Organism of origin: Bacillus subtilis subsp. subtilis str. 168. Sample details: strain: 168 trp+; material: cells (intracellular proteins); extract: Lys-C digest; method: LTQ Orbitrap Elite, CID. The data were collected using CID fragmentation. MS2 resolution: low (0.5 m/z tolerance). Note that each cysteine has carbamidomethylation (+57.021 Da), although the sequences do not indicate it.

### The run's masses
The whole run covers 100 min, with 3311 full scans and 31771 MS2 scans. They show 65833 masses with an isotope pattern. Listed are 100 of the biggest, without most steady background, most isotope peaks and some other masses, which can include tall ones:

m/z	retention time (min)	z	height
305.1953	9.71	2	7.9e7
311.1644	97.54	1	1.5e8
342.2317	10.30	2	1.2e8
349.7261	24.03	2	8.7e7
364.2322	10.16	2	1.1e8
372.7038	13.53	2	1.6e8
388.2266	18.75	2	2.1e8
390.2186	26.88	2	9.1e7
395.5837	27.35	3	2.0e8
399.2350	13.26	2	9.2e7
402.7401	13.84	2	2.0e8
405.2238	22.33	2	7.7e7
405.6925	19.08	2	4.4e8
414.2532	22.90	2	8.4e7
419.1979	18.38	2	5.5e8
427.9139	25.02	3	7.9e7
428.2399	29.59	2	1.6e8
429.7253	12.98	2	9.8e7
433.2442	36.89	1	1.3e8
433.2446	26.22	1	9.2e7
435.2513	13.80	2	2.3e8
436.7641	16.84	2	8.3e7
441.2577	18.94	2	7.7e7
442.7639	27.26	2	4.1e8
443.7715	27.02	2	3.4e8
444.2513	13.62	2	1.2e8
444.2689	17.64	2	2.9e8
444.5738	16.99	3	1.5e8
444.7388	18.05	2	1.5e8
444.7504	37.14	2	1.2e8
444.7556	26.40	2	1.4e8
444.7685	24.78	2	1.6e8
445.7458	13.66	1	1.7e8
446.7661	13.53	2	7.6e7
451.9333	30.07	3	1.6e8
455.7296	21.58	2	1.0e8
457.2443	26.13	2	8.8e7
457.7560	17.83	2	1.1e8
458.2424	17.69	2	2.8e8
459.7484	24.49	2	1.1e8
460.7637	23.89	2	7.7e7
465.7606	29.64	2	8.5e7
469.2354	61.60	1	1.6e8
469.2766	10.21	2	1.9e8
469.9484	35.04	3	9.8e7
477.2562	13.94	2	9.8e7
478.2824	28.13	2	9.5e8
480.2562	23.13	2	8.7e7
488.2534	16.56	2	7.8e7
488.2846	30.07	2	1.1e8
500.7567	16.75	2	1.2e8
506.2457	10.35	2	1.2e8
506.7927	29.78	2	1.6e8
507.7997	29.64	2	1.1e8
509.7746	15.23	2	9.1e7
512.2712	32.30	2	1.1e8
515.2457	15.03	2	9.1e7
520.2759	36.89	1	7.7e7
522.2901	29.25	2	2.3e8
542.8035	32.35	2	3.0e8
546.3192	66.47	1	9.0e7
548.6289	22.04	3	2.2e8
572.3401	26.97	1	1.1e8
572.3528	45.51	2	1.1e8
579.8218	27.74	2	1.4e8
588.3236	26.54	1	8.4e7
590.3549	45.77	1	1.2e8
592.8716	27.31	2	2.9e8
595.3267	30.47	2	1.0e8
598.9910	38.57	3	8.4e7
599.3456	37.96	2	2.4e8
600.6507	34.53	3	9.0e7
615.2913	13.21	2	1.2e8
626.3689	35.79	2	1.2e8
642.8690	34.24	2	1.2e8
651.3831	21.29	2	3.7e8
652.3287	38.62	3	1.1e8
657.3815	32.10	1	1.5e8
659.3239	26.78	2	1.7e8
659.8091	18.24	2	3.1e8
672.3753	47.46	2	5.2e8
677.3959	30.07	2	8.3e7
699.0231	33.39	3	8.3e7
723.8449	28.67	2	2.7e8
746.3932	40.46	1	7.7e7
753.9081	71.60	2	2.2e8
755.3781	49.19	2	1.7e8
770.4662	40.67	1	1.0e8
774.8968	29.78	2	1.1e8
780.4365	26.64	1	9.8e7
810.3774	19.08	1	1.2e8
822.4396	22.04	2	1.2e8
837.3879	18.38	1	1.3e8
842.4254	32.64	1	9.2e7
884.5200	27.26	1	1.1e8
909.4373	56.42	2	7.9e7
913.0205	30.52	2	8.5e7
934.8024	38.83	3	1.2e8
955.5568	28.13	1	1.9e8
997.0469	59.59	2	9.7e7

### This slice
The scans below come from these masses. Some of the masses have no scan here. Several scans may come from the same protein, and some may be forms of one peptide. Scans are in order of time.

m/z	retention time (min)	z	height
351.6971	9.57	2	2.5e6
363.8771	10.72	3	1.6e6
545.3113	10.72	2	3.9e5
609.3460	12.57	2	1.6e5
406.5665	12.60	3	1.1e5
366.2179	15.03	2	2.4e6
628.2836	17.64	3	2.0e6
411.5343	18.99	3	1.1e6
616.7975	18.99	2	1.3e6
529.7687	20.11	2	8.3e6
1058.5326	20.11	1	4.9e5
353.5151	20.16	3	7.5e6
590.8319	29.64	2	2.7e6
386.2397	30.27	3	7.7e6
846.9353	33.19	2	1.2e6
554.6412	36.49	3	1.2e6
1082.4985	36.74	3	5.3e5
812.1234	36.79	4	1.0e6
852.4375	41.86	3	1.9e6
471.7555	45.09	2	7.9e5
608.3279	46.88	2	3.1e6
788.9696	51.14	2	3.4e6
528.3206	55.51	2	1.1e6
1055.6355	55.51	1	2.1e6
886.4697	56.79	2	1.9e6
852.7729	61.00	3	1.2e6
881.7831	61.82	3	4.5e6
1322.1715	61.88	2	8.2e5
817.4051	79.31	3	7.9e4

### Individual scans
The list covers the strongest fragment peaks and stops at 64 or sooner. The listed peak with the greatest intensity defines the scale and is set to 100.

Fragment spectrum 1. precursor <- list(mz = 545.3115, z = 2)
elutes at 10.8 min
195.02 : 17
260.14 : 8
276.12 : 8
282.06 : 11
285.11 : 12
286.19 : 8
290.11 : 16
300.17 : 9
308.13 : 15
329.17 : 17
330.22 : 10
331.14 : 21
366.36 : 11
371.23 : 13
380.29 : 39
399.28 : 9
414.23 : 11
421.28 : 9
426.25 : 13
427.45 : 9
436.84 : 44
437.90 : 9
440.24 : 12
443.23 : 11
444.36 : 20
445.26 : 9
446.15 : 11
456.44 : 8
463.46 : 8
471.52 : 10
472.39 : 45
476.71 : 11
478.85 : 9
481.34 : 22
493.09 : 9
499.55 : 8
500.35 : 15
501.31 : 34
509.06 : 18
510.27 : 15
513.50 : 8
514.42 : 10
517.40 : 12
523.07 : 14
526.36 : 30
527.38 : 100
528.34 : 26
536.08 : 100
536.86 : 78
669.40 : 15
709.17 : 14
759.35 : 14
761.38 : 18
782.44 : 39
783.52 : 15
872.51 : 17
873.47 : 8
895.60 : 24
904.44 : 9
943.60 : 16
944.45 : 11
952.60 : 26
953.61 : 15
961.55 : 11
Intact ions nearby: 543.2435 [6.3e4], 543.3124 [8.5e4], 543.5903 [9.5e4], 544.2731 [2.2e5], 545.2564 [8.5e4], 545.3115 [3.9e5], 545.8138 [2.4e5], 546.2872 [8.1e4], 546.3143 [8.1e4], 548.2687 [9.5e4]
Identified fragments:
  195.02 b2
  290.11 b3-H2O
  308.13 b3
  331.14 y3
  380.29 b7^2
  421.28 b4
  436.84 b8^2
  463.46 b9-H2O^2
  472.39 b9^2
  517.40 b5-H2O
  536.08 p-H2O^2
  669.40 y6
  759.35 b7
  782.44 y7
  783.52 y7+i
  872.51 b8
  873.47 b8+i
  895.60 y8
  943.60 b9
  944.45 b9+i
  952.60 y9
  953.61 y9+i
Putative peptide: HGILNSHLAK, probability 99%

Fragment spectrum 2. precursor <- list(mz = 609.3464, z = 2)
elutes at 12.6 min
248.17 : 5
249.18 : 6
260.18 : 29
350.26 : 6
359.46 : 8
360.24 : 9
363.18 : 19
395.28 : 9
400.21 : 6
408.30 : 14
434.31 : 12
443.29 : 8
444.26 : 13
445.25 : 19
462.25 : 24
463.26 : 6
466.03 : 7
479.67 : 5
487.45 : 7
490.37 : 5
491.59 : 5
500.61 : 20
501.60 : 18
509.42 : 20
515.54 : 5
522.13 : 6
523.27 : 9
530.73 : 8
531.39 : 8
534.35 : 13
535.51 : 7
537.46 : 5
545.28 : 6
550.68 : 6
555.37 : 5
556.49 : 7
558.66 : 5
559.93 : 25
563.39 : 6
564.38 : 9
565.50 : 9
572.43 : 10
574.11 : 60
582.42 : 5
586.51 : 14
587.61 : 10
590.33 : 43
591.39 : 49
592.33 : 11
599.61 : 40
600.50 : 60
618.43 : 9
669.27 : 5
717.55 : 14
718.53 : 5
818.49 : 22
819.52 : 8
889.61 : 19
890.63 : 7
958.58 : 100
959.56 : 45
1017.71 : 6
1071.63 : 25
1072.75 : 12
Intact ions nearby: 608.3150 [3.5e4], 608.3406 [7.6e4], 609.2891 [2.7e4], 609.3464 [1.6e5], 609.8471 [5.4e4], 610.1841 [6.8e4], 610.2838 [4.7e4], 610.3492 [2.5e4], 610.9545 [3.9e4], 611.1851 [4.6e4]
Identified fragments:
  260.18 y2
  359.46 y6^2
  400.21 b4
  445.25 y8^2
  509.42 y9^2
  531.39 y4
  559.93 y10^2
  572.43 a6
  582.42 b6-H2O
  618.43 y5
  717.55 y6
  718.53 y6+i
  818.49 y7
  819.52 y7+i
  889.61 y8
  890.63 y8+i
  958.58 b9
  959.56 b9+i
  1017.71 y9
  1071.63 b10
  1072.75 b10+i
Putative peptide: VTQATVSRDIK, probability 99%

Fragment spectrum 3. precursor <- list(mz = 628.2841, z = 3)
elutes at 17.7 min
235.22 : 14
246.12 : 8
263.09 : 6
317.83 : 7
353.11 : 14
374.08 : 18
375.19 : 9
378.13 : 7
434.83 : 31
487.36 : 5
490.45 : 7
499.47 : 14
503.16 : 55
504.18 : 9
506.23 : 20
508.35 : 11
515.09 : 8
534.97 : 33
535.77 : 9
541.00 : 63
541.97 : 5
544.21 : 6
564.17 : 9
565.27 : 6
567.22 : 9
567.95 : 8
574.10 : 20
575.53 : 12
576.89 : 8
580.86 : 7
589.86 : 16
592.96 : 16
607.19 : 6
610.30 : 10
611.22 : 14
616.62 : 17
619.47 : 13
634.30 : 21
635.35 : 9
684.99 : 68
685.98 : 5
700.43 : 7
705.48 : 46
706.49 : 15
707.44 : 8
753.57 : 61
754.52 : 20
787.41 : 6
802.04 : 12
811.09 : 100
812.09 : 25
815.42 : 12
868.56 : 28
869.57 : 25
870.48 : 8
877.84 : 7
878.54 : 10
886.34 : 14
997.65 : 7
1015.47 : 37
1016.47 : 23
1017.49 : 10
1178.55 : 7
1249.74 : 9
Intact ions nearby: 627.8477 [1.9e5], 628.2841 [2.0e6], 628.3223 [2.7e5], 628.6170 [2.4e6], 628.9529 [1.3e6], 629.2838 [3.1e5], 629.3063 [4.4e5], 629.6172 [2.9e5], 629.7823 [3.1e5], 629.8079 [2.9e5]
Identified fragments:
  235.22 a2
  263.09 b2
  317.83 y5^2
  353.11 y6^2
  374.08 y3
  378.13 b3
  434.83 y7^2 or b8-H2O^2
  490.45 y8-H2O^2
  499.47 y8^2 or b9-H2O^2
  503.16 y4
  504.18 y4+i
  508.35 b9^2
  515.09 b4
  534.97 y9^2
  541.00 y14^3
  544.21 a5
  580.86 b10-H2O^2
  589.86 b10^2
  634.30 y5
  635.35 y5+i
  684.99 y12^2
  700.43 b6
  705.48 y6
  706.49 y6+i
  753.57 y13^2
  787.41 a7
  802.04 y14-H2O^2
  811.09 y14^2
  815.42 b7
  868.56 y7
  886.34 b8
  997.65 y8
  1015.47 b9
  1016.47 b9+i
  1178.55 b10
Putative peptide: YVDHGQDAEYAMEARK, probability 99%

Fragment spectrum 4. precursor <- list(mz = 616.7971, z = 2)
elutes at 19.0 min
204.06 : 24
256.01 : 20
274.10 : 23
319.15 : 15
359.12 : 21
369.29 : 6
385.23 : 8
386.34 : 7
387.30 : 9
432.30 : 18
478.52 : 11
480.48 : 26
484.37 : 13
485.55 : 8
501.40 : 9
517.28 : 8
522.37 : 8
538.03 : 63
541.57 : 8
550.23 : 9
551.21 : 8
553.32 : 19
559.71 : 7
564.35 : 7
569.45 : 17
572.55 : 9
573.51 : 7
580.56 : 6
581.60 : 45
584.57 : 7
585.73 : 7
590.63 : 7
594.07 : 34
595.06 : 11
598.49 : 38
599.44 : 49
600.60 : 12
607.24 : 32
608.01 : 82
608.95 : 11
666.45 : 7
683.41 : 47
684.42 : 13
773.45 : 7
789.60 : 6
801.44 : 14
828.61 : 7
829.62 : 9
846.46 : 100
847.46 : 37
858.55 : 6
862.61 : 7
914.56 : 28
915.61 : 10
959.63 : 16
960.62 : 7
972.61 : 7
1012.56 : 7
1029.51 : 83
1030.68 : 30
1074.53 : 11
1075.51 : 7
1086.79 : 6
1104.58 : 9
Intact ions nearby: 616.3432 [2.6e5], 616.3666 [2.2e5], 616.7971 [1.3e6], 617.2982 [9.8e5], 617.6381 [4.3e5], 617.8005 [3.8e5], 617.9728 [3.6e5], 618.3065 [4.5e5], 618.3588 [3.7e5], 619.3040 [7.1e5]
Identified fragments:
  204.06 y2
  256.01 b3-H2O
  274.10 b3
  319.15 y3
  359.12 a4
  369.29 b4-H2O
  387.30 b4
  432.30 y4
  480.48 y8^2
  538.03 y9^2
  550.23 b5
  569.45 y5
  581.60 y10^2
  608.01 p-H2O^2
  666.45 y6-NH3
  683.41 y6
  684.42 y6+i
  773.45 a7
  801.44 b7
  828.61 y7-H2O
  846.46 y7
  847.46 y7+i
  914.56 b8
  915.61 b8+i
  959.63 y8
  960.62 y8+i
  1012.56 b9-NH3
  1029.51 b9
  1030.68 b9+i
  1074.53 y9
  1075.51 y9+i
  1086.79 b10
Putative peptide: ASDIYNHIDGK, probability 99%

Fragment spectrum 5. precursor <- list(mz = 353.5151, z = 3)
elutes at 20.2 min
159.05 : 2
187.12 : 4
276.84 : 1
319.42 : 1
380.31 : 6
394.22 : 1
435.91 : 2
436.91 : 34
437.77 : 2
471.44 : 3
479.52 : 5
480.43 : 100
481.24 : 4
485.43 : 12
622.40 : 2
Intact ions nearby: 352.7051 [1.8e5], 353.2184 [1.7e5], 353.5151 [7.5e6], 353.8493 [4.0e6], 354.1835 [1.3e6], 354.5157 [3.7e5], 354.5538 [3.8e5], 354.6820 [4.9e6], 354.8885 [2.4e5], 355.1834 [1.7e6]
Identified fragments:
  159.05 a2
  187.12 b2
  380.31 y6^2
  394.22 y3
  436.91 y7^2
  471.44 y8-H2O^2
  480.43 y8^2
  622.40 y5
Putative peptide: VSIHDICSK, probability 99%

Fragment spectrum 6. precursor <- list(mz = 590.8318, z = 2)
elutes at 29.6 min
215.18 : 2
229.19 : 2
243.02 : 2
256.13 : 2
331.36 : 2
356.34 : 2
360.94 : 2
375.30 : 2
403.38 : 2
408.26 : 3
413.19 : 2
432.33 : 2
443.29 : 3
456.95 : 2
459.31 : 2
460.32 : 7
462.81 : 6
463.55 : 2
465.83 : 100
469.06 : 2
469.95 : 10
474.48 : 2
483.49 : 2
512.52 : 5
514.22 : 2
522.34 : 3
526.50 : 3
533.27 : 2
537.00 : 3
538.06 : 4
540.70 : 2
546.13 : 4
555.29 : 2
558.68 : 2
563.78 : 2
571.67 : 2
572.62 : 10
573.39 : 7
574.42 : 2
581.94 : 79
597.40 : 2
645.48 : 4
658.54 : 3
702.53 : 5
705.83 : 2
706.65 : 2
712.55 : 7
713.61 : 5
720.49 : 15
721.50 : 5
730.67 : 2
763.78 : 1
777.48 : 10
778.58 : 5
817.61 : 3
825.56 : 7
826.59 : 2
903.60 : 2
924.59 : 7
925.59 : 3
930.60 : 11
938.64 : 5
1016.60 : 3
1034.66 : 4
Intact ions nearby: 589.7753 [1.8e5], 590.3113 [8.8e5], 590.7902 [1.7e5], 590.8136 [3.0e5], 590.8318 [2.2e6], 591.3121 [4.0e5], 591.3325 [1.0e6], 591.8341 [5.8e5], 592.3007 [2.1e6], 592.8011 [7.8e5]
Identified fragments:
  215.18 a2
  331.36 y3
  356.34 b3
  443.29 y4-NH3
  460.32 y4
  469.95 y8^2
  526.50 y9^2
  581.94 p-H2O^2
  597.40 y5
  712.55 y6
  721.50 b6
  825.56 y7
  826.59 y7+i
  938.64 y8
  1016.60 b9-H2O
Putative peptide: ELLIDHEAIK, probability 99%

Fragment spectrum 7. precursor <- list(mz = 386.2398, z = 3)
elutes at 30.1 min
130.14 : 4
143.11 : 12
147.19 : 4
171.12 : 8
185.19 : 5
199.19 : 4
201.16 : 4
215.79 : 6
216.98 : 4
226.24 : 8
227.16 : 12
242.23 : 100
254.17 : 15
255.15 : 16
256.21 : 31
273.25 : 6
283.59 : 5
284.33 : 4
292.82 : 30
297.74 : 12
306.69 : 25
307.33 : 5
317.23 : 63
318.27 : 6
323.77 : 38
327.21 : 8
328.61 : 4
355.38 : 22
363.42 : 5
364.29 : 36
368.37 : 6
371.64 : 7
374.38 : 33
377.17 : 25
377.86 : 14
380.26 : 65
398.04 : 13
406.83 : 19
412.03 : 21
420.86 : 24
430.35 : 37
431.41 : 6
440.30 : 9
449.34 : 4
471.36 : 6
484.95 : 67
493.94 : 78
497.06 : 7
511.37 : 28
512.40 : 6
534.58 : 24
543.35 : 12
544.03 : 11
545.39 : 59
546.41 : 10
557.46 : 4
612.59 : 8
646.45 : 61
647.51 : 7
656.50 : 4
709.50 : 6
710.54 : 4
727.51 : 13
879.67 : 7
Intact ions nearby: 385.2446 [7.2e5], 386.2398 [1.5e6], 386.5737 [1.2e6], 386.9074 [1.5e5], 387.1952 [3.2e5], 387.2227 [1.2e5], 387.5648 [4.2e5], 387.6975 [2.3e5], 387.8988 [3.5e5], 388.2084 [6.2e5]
Identified fragments:
  130.14 y1-NH3
  143.11 a2
  147.19 y1
  171.12 b2
  215.79 y4^2
  242.23 y2-H2O
  256.21 b5^2
  273.25 y5^2
  297.74 b6-H2O^2
  306.69 b6^2
  317.23 y3
  323.77 y6^2
  327.21 b3
  355.38 b7-H2O^2
  364.29 b7^2
  406.83 y8-H2O^2
  412.03 b8-H2O^2
  420.86 b8^2
  430.35 y4
  431.41 y4+i
  440.30 b9-H2O^2
  449.34 b9^2
  493.94 y9^2
  511.37 b5
  512.40 b5+i
  534.58 y10-H2O^2
  543.35 y10^2
  545.39 y5
  546.41 y5+i
  646.45 y6
  647.51 y6+i
  709.50 b7-H2O
  710.54 b7-H2O+i
  727.51 b7
Putative peptide: AVRALTDLGIK, probability 99%

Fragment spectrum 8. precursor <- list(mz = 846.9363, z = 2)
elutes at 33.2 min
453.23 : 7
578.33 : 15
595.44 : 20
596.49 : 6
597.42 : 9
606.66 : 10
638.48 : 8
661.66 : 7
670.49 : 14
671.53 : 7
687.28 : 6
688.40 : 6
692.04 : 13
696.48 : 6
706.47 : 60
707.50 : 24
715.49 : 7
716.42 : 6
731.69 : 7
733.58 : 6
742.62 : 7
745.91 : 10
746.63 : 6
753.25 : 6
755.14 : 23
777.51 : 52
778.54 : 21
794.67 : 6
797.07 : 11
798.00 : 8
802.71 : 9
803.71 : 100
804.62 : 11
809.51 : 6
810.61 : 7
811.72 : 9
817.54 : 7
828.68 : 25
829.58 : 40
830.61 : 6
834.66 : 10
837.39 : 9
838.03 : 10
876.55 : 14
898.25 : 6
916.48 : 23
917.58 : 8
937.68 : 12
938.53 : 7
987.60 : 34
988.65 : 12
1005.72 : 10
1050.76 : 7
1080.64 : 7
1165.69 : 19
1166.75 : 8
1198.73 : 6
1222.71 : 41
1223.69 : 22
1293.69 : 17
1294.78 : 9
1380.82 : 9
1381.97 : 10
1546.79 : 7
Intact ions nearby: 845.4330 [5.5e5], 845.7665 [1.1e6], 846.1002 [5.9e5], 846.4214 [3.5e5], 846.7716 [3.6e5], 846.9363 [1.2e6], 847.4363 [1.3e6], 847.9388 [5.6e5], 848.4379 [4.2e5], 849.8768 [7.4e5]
Identified fragments:
  453.23 b5-H2O
  638.48 y12-H2O^2
  670.49 b7-H2O
  671.53 b7-H2O+i
  688.40 b7
  706.47 y6
  707.50 y6+i
  745.91 y14-H2O^2
  755.14 y14^2
  777.51 y7
  778.54 y7+i
  802.71 y15-H2O^2
  811.72 y15^2
  817.54 b8
  838.03 p-H2O^2
  876.55 y8
  916.48 b9
  917.58 b9+i
  987.60 b10
  988.65 b10+i
  1005.72 y9
  1165.69 y10
  1166.75 y10+i
  1222.71 y11
  1223.69 y11+i
  1293.69 y12
  1294.78 y12+i
  1380.82 y13
  1546.79 b15
Putative peptide: AIQSAGCEVAPYSIVK, probability 99%

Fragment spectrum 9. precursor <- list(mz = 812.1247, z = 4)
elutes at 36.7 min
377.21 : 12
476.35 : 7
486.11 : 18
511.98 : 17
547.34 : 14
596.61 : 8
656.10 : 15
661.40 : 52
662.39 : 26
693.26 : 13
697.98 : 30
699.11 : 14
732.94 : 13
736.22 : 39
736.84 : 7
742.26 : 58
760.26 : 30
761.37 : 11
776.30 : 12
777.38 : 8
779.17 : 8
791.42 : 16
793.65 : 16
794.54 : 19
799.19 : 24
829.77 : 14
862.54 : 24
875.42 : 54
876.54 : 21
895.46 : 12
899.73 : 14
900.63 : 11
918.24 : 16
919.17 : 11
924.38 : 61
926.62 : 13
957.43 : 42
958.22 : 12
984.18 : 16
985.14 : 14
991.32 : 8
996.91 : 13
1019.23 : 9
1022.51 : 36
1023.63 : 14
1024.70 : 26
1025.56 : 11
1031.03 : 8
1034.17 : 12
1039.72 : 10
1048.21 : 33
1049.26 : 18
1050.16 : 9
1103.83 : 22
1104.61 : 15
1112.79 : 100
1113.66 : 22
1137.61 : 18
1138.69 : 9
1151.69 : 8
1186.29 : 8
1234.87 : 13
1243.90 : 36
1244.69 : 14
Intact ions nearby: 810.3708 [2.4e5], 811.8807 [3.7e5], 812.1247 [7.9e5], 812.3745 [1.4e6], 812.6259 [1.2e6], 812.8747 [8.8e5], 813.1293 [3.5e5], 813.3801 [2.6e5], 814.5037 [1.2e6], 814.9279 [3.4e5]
Identified fragments:
  377.21 y3
  476.35 y4
  511.98 y9^2
  547.34 y5
  661.40 y6
  662.39 y6+i
  697.98 y12^2
  742.26 b20^3
  760.26 y7
  761.37 y7+i
  875.42 y8
  876.54 y8+i
  924.38 b25^3
  926.62 b17^2
  957.43 b26^3
  984.18 b18^2
  1019.23 y18^2
  1022.51 y9
  1023.63 y9+i
  1048.21 b19^2
  1112.79 b20^2
  1151.69 y10
  1186.29 b21^2
  1243.90 b22^2
Putative peptide: VGTYEGRNANFTGEHFADQEFDVNAVTEK, probability 99%

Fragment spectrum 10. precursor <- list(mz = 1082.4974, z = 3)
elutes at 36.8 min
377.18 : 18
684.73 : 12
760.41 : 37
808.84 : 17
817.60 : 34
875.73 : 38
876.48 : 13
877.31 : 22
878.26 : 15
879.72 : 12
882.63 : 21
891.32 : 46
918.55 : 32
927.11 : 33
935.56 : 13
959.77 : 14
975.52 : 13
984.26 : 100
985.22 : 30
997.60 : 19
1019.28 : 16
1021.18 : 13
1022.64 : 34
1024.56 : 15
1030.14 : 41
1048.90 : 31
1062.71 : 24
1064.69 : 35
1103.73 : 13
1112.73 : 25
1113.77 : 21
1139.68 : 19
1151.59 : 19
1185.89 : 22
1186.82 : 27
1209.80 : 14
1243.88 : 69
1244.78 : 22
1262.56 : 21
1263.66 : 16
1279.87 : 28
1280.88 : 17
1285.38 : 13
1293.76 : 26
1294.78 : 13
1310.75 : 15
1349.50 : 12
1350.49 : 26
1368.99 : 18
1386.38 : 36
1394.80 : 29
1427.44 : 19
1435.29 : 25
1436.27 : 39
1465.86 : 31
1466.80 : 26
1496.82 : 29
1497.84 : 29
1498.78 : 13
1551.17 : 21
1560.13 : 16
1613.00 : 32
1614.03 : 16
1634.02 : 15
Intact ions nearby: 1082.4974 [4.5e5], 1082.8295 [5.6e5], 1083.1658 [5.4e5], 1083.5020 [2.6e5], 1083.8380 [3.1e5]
The same neutral mass as scan 9, in a different charge state and at about the same time. Shared peaks include that scan's b18^2, b20^2, b22^2, y3, y7, y9, y10 and y18^2.
Identified fragments:
  377.18 y3
  684.73 b13^2
  760.41 y7
  817.60 b15^2
  875.73 y8 or y15^2
  891.32 b16^2
  959.77 y17-H2O^2
  984.26 b18^2
  1019.28 y18^2
  1022.64 y9
  1062.71 b10
  1103.73 b20-H2O^2
  1112.73 b20^2
  1151.59 y10
  1209.80 b11
  1243.88 b22^2
  1279.87 y11
  1280.88 y11+i
  1310.75 b12
  1350.49 b24^2
  1394.80 y12
  1435.29 b26^2
  1465.86 y13
  1466.80 y13+i
  1496.82 b14
  1497.84 b14+i
  1613.00 y14
  1614.03 y14+i
  1634.02 b15
Putative peptide: VGTYEGRNANFTGEHFADQEFDVNAVTEK, probability 99%

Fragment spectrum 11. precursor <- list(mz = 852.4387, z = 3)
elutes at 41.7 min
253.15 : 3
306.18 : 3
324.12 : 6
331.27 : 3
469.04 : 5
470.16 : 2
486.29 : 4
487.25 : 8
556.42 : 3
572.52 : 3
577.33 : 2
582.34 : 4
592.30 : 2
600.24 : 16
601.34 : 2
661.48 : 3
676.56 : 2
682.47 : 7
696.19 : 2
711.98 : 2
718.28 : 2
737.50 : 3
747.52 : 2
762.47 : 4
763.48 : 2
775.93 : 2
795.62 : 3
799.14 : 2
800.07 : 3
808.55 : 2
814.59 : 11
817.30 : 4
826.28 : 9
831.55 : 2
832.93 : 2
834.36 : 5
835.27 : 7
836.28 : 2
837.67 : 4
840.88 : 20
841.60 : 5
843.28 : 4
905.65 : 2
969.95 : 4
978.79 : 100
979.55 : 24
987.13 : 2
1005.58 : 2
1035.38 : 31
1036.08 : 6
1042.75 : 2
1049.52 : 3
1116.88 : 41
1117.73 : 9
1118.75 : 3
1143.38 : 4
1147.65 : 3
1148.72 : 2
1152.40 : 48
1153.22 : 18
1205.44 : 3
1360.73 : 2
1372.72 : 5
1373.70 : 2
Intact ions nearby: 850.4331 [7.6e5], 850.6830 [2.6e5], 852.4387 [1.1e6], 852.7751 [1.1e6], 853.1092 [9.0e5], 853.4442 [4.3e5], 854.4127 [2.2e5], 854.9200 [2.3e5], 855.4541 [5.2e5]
Identified fragments:
  253.15 b2
  306.18 b3-H2O
  324.12 b3
  487.25 b4
  582.34 b5-H2O
  600.24 b5
  601.34 b5+i
  814.59 y21^3
  826.28 b15^2
  837.67 y14^2
  978.79 y17^2
  1005.58 y8
  1035.38 y18^2
  1116.88 y19^2
  1152.40 y20^2
  1205.44 b21^2
Putative peptide: DHAYLPQGSELLLITQNRETEK, probability 99%

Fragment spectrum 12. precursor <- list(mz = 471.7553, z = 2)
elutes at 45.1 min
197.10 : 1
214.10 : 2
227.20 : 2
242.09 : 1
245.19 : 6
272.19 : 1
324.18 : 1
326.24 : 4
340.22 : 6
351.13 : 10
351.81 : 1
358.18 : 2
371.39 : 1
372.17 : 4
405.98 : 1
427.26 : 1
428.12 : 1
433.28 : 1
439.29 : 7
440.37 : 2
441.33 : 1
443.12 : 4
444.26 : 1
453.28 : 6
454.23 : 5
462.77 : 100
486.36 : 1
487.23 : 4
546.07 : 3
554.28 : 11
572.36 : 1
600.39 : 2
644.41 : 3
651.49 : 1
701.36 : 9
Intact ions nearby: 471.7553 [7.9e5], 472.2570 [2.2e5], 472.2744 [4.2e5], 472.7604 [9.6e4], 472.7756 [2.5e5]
Identified fragments:
  214.10 a2
  326.24 y3
  351.13 y6^2
  372.17 b3-NH3
  439.29 y4
  440.37 y4+i
  462.77 p-H2O^2
  487.23 b4-NH3
  554.28 y5
  600.39 b5-NH3
  701.36 y6
Putative peptide: QIFDIHGL, probability 99%

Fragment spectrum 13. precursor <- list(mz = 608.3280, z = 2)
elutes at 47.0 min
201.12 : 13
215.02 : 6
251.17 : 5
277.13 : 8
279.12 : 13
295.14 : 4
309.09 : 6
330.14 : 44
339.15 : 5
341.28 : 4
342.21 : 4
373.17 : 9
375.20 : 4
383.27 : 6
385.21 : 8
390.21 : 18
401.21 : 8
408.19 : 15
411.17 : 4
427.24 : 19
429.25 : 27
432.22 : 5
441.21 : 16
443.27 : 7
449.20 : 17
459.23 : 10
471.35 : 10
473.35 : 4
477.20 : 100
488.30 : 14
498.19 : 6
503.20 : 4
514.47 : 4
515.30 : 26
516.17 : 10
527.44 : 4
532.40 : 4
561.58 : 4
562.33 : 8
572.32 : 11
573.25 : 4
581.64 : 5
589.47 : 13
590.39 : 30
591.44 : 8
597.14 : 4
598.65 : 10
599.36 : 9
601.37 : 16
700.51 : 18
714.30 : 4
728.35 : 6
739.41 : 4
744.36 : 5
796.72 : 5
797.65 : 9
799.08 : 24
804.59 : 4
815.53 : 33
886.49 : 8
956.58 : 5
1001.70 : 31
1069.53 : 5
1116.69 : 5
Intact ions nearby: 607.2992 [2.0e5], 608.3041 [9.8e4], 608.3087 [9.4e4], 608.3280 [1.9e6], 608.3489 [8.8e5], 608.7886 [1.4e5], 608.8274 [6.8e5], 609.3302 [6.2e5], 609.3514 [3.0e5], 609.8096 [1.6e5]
Identified fragments:
  215.02 b2
  330.14 b3
  373.17 a4 or y3
  383.27 b4-H2O
  401.21 b4
  408.19 y7^2
  471.35 y4-NH3
  488.30 y4
  498.19 b5-H2O
  599.36 p-H2O^2
  601.37 y5
  700.51 y6
  728.35 b7
  815.53 y7
  886.49 y8
  956.58 b9
  1001.70 y9
  1069.53 b10
  1116.69 y10
Putative peptide: VDDADVIDIIK, probability 99%

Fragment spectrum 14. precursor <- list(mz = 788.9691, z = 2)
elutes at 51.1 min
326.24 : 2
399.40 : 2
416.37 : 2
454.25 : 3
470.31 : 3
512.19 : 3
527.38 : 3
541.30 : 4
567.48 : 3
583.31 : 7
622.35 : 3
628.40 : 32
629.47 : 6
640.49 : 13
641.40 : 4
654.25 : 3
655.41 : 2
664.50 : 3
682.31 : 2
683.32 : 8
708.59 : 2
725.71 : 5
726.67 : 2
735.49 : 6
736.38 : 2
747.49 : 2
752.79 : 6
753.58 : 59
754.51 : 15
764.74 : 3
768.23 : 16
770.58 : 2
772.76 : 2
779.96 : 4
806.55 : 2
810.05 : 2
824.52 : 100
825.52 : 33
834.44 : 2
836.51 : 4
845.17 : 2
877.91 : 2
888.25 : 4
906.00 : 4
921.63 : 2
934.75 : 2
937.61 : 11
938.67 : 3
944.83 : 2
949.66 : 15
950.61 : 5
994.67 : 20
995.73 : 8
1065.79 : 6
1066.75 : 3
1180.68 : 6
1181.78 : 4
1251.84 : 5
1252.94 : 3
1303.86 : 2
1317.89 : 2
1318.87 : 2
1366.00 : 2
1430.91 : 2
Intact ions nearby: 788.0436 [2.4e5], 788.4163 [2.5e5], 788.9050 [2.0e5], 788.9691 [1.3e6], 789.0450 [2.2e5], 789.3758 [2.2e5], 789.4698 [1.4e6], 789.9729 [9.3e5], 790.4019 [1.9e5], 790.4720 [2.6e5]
Identified fragments:
  416.37 y4
  512.19 b5
  583.31 b6
  622.35 b7-H2O
  628.40 y6
  629.47 y6+i
  640.49 b7
  641.40 b7+i
  735.49 b8-H2O
  736.38 b8-H2O+i
  753.58 b8
  754.51 b8+i
  806.55 y8-H2O
  824.52 y8
  825.52 y8+i
  937.61 y9
  938.67 y9+i
  949.66 b10
  950.61 b10+i
  994.67 y10
  995.73 y10+i
  1065.79 y11
  1066.75 y11+i
  1180.68 y12
  1181.78 y12+i
  1251.84 y13
  1252.94 y13+i
  1317.89 b14
  1318.87 b14+i
  1430.91 b15
Putative peptide: IVIADAGLPVPDGVLK, probability 99%

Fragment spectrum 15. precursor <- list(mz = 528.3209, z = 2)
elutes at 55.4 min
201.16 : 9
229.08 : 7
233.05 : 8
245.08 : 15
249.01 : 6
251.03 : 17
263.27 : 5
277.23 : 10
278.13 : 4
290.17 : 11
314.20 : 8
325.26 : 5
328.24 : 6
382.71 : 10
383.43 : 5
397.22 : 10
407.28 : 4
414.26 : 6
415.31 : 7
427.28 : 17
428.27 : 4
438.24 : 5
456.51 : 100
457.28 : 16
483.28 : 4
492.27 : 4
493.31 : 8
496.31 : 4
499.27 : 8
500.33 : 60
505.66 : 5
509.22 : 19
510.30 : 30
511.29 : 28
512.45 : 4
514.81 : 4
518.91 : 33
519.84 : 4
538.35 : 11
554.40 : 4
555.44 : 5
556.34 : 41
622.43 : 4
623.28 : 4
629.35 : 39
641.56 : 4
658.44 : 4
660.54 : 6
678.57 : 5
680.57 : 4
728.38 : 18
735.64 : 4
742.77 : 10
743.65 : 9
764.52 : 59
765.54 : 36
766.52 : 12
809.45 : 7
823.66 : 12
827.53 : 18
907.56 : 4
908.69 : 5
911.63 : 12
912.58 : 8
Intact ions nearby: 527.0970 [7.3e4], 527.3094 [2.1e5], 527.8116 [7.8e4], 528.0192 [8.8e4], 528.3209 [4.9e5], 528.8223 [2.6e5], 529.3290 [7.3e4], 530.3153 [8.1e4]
Identified fragments:
  201.16 b2
  233.05 y2
  314.20 b3
  328.24 y3-H2O
  427.28 b4
  428.27 b4+i
  500.33 y5
  518.91 p-H2O^2
  538.35 b5-H2O
  556.34 b5
  629.35 y6
Putative peptide: SIIIEPGITL, probability 98%

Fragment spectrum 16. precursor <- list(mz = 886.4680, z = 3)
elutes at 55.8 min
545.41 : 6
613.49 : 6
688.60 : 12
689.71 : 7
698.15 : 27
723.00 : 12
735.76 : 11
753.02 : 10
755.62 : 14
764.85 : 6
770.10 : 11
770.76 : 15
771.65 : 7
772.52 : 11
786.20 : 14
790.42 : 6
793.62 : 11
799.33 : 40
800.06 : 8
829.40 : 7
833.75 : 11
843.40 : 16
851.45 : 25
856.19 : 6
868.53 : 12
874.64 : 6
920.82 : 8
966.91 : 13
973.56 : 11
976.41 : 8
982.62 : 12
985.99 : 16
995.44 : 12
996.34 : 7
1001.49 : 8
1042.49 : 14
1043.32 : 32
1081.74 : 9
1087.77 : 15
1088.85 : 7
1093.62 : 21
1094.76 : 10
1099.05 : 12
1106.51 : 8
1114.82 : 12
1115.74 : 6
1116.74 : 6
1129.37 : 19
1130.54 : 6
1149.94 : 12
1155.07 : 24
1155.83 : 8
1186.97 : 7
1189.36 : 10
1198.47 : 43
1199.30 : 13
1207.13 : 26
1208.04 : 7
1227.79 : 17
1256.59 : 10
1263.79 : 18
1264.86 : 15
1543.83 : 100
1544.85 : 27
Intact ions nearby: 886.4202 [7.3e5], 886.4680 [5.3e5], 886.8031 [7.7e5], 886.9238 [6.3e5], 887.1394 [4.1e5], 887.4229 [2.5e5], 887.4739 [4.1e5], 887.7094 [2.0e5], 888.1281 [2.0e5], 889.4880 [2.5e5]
Identified fragments:
  698.15 y13^2
  755.62 y14^2
  786.20 b14^2
  799.33 y22^3
  843.40 b15^2
  973.56 y9
  1042.49 b19^2
  1087.77 y10
  1088.85 y10+i
  1099.05 b20^2
  1106.51 y20^2
  1155.07 y21^2
  1189.36 y22-H2O^2
  1198.47 y22^2
  1256.59 b23^2
Putative peptide: YVSPFLGRLDDIGHNGLDLISEVK, probability 99%

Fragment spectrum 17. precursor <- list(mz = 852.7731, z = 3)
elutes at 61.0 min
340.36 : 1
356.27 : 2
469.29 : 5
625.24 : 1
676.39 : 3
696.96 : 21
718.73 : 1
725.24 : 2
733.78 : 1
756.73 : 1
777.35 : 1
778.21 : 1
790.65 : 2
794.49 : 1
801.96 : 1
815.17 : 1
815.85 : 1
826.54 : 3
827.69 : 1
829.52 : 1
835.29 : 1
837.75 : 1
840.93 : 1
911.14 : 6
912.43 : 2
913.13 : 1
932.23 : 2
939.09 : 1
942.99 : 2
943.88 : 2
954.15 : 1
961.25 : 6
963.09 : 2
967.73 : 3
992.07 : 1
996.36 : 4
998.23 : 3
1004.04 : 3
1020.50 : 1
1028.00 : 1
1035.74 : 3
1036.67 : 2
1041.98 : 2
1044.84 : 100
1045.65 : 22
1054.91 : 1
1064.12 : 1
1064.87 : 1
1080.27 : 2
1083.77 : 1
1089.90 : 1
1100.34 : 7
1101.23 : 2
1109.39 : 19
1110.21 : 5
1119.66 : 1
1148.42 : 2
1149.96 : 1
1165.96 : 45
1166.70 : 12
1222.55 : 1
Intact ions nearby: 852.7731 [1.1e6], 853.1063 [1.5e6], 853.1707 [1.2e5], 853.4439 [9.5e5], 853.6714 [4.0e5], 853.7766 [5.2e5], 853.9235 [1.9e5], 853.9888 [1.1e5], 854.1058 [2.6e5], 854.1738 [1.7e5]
Identified fragments:
  469.29 b4
  696.96 y19^3
  911.14 y16^2
  967.73 y17^2
  996.36 y18^2
  1035.74 y19-H2O^2
  1044.84 y19^2
  1109.39 y20^2
  1165.96 y21^2
Putative peptide: IIIEPGITLNEMASDIYNHIDGK, probability 90%

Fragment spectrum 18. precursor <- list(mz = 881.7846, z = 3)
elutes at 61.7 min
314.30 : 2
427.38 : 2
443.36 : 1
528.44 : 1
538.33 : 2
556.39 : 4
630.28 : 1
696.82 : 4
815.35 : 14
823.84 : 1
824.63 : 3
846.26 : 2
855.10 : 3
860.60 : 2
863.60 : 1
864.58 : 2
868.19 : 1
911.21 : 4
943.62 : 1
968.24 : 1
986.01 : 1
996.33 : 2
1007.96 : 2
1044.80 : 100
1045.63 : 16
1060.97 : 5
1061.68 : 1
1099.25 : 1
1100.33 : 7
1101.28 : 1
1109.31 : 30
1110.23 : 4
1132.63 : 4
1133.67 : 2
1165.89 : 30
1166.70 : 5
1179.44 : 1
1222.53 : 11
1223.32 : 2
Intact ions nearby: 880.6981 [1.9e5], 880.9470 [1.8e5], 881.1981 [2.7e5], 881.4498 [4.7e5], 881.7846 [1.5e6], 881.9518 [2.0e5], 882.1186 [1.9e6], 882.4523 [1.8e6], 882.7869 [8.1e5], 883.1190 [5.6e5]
Relative to scan 17, the neutral mass is about 87.03 Da heavier. Recurring here: scan 17's y16^2, y18^2, y19^2, y19^3, y20^2 and y21^2. Moved by the same mass: that scan's b4 to 556.39 (b5 here).
Identified fragments:
  556.39 b5
  696.82 y19^3
  815.35 y22^3
  860.60 y15^2
  911.21 y16^2
  996.33 y18^2
  1044.80 y19^2
  1100.33 y20-H2O^2
  1109.31 y20^2
  1165.89 y21^2
  1222.53 y22^2
Putative peptide: SIIIEPGITLNEMASDIYNHIDGK, probability 90%

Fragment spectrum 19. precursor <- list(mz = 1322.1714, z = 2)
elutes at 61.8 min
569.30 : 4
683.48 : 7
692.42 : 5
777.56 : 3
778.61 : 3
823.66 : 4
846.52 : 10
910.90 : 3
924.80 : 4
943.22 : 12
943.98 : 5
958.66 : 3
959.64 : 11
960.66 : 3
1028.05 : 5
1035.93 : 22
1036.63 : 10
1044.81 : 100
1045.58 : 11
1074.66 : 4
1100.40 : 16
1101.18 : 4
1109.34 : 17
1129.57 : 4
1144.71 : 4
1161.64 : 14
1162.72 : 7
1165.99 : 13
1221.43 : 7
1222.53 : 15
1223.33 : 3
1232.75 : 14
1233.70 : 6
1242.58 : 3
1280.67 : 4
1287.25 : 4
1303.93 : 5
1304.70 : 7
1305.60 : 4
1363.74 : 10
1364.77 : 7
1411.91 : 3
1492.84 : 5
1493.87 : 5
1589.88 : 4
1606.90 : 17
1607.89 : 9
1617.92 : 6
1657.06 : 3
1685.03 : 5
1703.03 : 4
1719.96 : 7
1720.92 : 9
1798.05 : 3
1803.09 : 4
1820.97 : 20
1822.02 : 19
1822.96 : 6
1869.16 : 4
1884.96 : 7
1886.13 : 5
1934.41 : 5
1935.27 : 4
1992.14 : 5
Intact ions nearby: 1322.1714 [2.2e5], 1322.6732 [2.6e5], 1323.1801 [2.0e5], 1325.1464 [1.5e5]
Same neutral mass as scan 18, in a different charge state and at about the same time. Shared peaks include that scan's y19^2, y20^2, y21^2 and y22^2.
Identified fragments:
  569.30 y5
  683.48 y6
  692.42 b7-H2O
  823.66 b8
  846.52 y7
  924.80 b9
  959.64 y8
  960.66 y8+i
  1044.81 y19^2
  1074.66 y9
  1100.40 y20-H2O^2
  1109.34 y20^2
  1144.71 y10-NH3
  1161.64 y10
  1162.72 y10+i
  1165.99 y21^2
  1222.53 y22^2
  1232.75 y11
  1233.70 y11+i
  1363.74 y12
  1364.77 y12+i
  1411.91 b13
  1492.84 y13
  1493.87 y13+i
  1589.88 y14-NH3
  1606.90 y14
  1607.89 y14+i
  1657.06 a16
  1685.03 b16
  1719.96 y15
  1720.92 y15+i
  1798.05 b17
  1803.09 y16-H2O
  1820.97 y16
  1822.02 y16+i
Putative peptide: SIIIEPGITLNEMASDIYNHIDGK, probability 99%

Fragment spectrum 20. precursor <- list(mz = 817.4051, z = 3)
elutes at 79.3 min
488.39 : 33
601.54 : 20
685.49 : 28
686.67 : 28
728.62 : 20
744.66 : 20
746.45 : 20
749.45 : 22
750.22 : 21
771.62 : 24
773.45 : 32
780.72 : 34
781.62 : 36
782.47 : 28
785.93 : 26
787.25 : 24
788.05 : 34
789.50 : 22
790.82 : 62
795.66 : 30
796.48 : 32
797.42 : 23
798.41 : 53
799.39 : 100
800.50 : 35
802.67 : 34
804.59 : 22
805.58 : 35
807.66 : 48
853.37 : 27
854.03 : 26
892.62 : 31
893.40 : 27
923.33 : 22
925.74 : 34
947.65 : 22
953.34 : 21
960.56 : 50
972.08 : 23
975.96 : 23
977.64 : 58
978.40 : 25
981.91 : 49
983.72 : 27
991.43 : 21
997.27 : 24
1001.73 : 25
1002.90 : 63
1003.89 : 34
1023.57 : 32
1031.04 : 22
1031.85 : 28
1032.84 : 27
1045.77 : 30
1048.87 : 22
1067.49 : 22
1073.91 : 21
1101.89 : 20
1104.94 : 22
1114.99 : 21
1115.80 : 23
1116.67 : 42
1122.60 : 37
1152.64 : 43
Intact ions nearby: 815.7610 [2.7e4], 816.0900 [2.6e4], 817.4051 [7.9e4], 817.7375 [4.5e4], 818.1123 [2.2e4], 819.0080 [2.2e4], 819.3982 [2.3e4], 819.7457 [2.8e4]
Compared with scan 13, the neutral mass is about 1234.55 Da heavier. The peaks in common include scan 13's y4, y5, y9 and y10.
Identified fragments:
  488.39 y4
  601.54 y5
  925.74 b16^2
  981.91 b17^2
  991.43 b8-H2O
  1001.73 y9
  1116.67 y10
  1122.60 b9
  1152.64 b20^2
Putative peptide: DVEQCVYDILVDDADVIDIIK, probability 85%

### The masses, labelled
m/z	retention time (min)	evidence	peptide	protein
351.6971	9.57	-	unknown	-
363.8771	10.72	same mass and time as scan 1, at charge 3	HGILNSHLAK	rbsD
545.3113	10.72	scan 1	HGILNSHLAK	rbsD
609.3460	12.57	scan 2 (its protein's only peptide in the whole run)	VTQATVSRDIK	argR (rests on one peptide)
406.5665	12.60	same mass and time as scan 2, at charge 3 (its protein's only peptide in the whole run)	VTQATVSRDIK	argR (rests on one peptide)
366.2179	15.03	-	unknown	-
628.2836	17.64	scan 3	YVDHGQDAEYAMEARK	qoxA
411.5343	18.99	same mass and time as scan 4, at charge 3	ASDIYNHIDGK	yxbA
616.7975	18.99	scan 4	ASDIYNHIDGK	yxbA
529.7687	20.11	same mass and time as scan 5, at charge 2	VSIHDICSK	yxbA
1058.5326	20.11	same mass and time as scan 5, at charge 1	VSIHDICSK	yxbA
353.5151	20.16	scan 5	VSIHDICSK	yxbA
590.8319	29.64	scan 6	ELLIDHEAIK	yxbA
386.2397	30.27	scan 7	AVRALTDLGIK	tal
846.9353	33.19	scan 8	AIQSAGCEVAPYSIVK	purK
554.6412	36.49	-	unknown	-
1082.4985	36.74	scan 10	VGTYEGRNANFTGEHFADQEFDVNAVTEK	qoxA
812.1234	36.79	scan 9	VGTYEGRNANFTGEHFADQEFDVNAVTEK	qoxA
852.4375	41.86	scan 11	DHAYLPQGSELLLITQNRETEK	purK
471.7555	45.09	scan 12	QIFDIHGL	tal
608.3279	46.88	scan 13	VDDADVIDIIK	soj
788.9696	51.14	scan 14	IVIADAGLPVPDGVLK	rbsD
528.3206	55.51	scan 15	SIIIEPGITL	yxbA
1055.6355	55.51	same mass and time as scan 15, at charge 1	SIIIEPGITL	yxbA
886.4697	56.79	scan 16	YVSPFLGRLDDIGHNGLDLISEVK	tal
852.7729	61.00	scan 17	IIIEPGITLNEMASDIYNHIDGK	yxbA
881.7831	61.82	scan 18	SIIIEPGITLNEMASDIYNHIDGK	yxbA
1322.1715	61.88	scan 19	SIIIEPGITLNEMASDIYNHIDGK	yxbA
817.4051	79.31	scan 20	DVEQCVYDILVDDADVIDIIK	soj

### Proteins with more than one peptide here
- Scans 1 and 14: 2 peptides of D-ribose pyranase (rbsD, P36946). These scans cover residues 4-13 and 24-39 of its 131 residues.
- Scans 3, 9 and 10: 2 peptides of Quinol oxidase subunit 2 (qoxA, P34957). These scans cover residues 204-232 and 274-289 of its 321 residues.
- Scans 4, 5, 6, 15, 17, 18 and 19: 6 peptides of Uncharacterized protein YxbA (yxbA, P46325). These scans cover residues 22-54 and 75-84 of its 89 residues.
- Scans 7, 12 and 16: 3 peptides of Transaldolase (tal, P19669). These scans cover residues 94-104 and 126-157 of its 212 residues.
- Scans 8 and 11: 2 peptides of N5-carboxyaminoimidazole ribonucleotide synthase (purK, P12045). These scans cover residues 91-112 and 114-129 of its 380 residues.
- Scans 13 and 20: 2 peptides of Sporulation initiation inhibitor protein Soj (soj, P37522). These scans cover residues 55-75 of its 253 residues.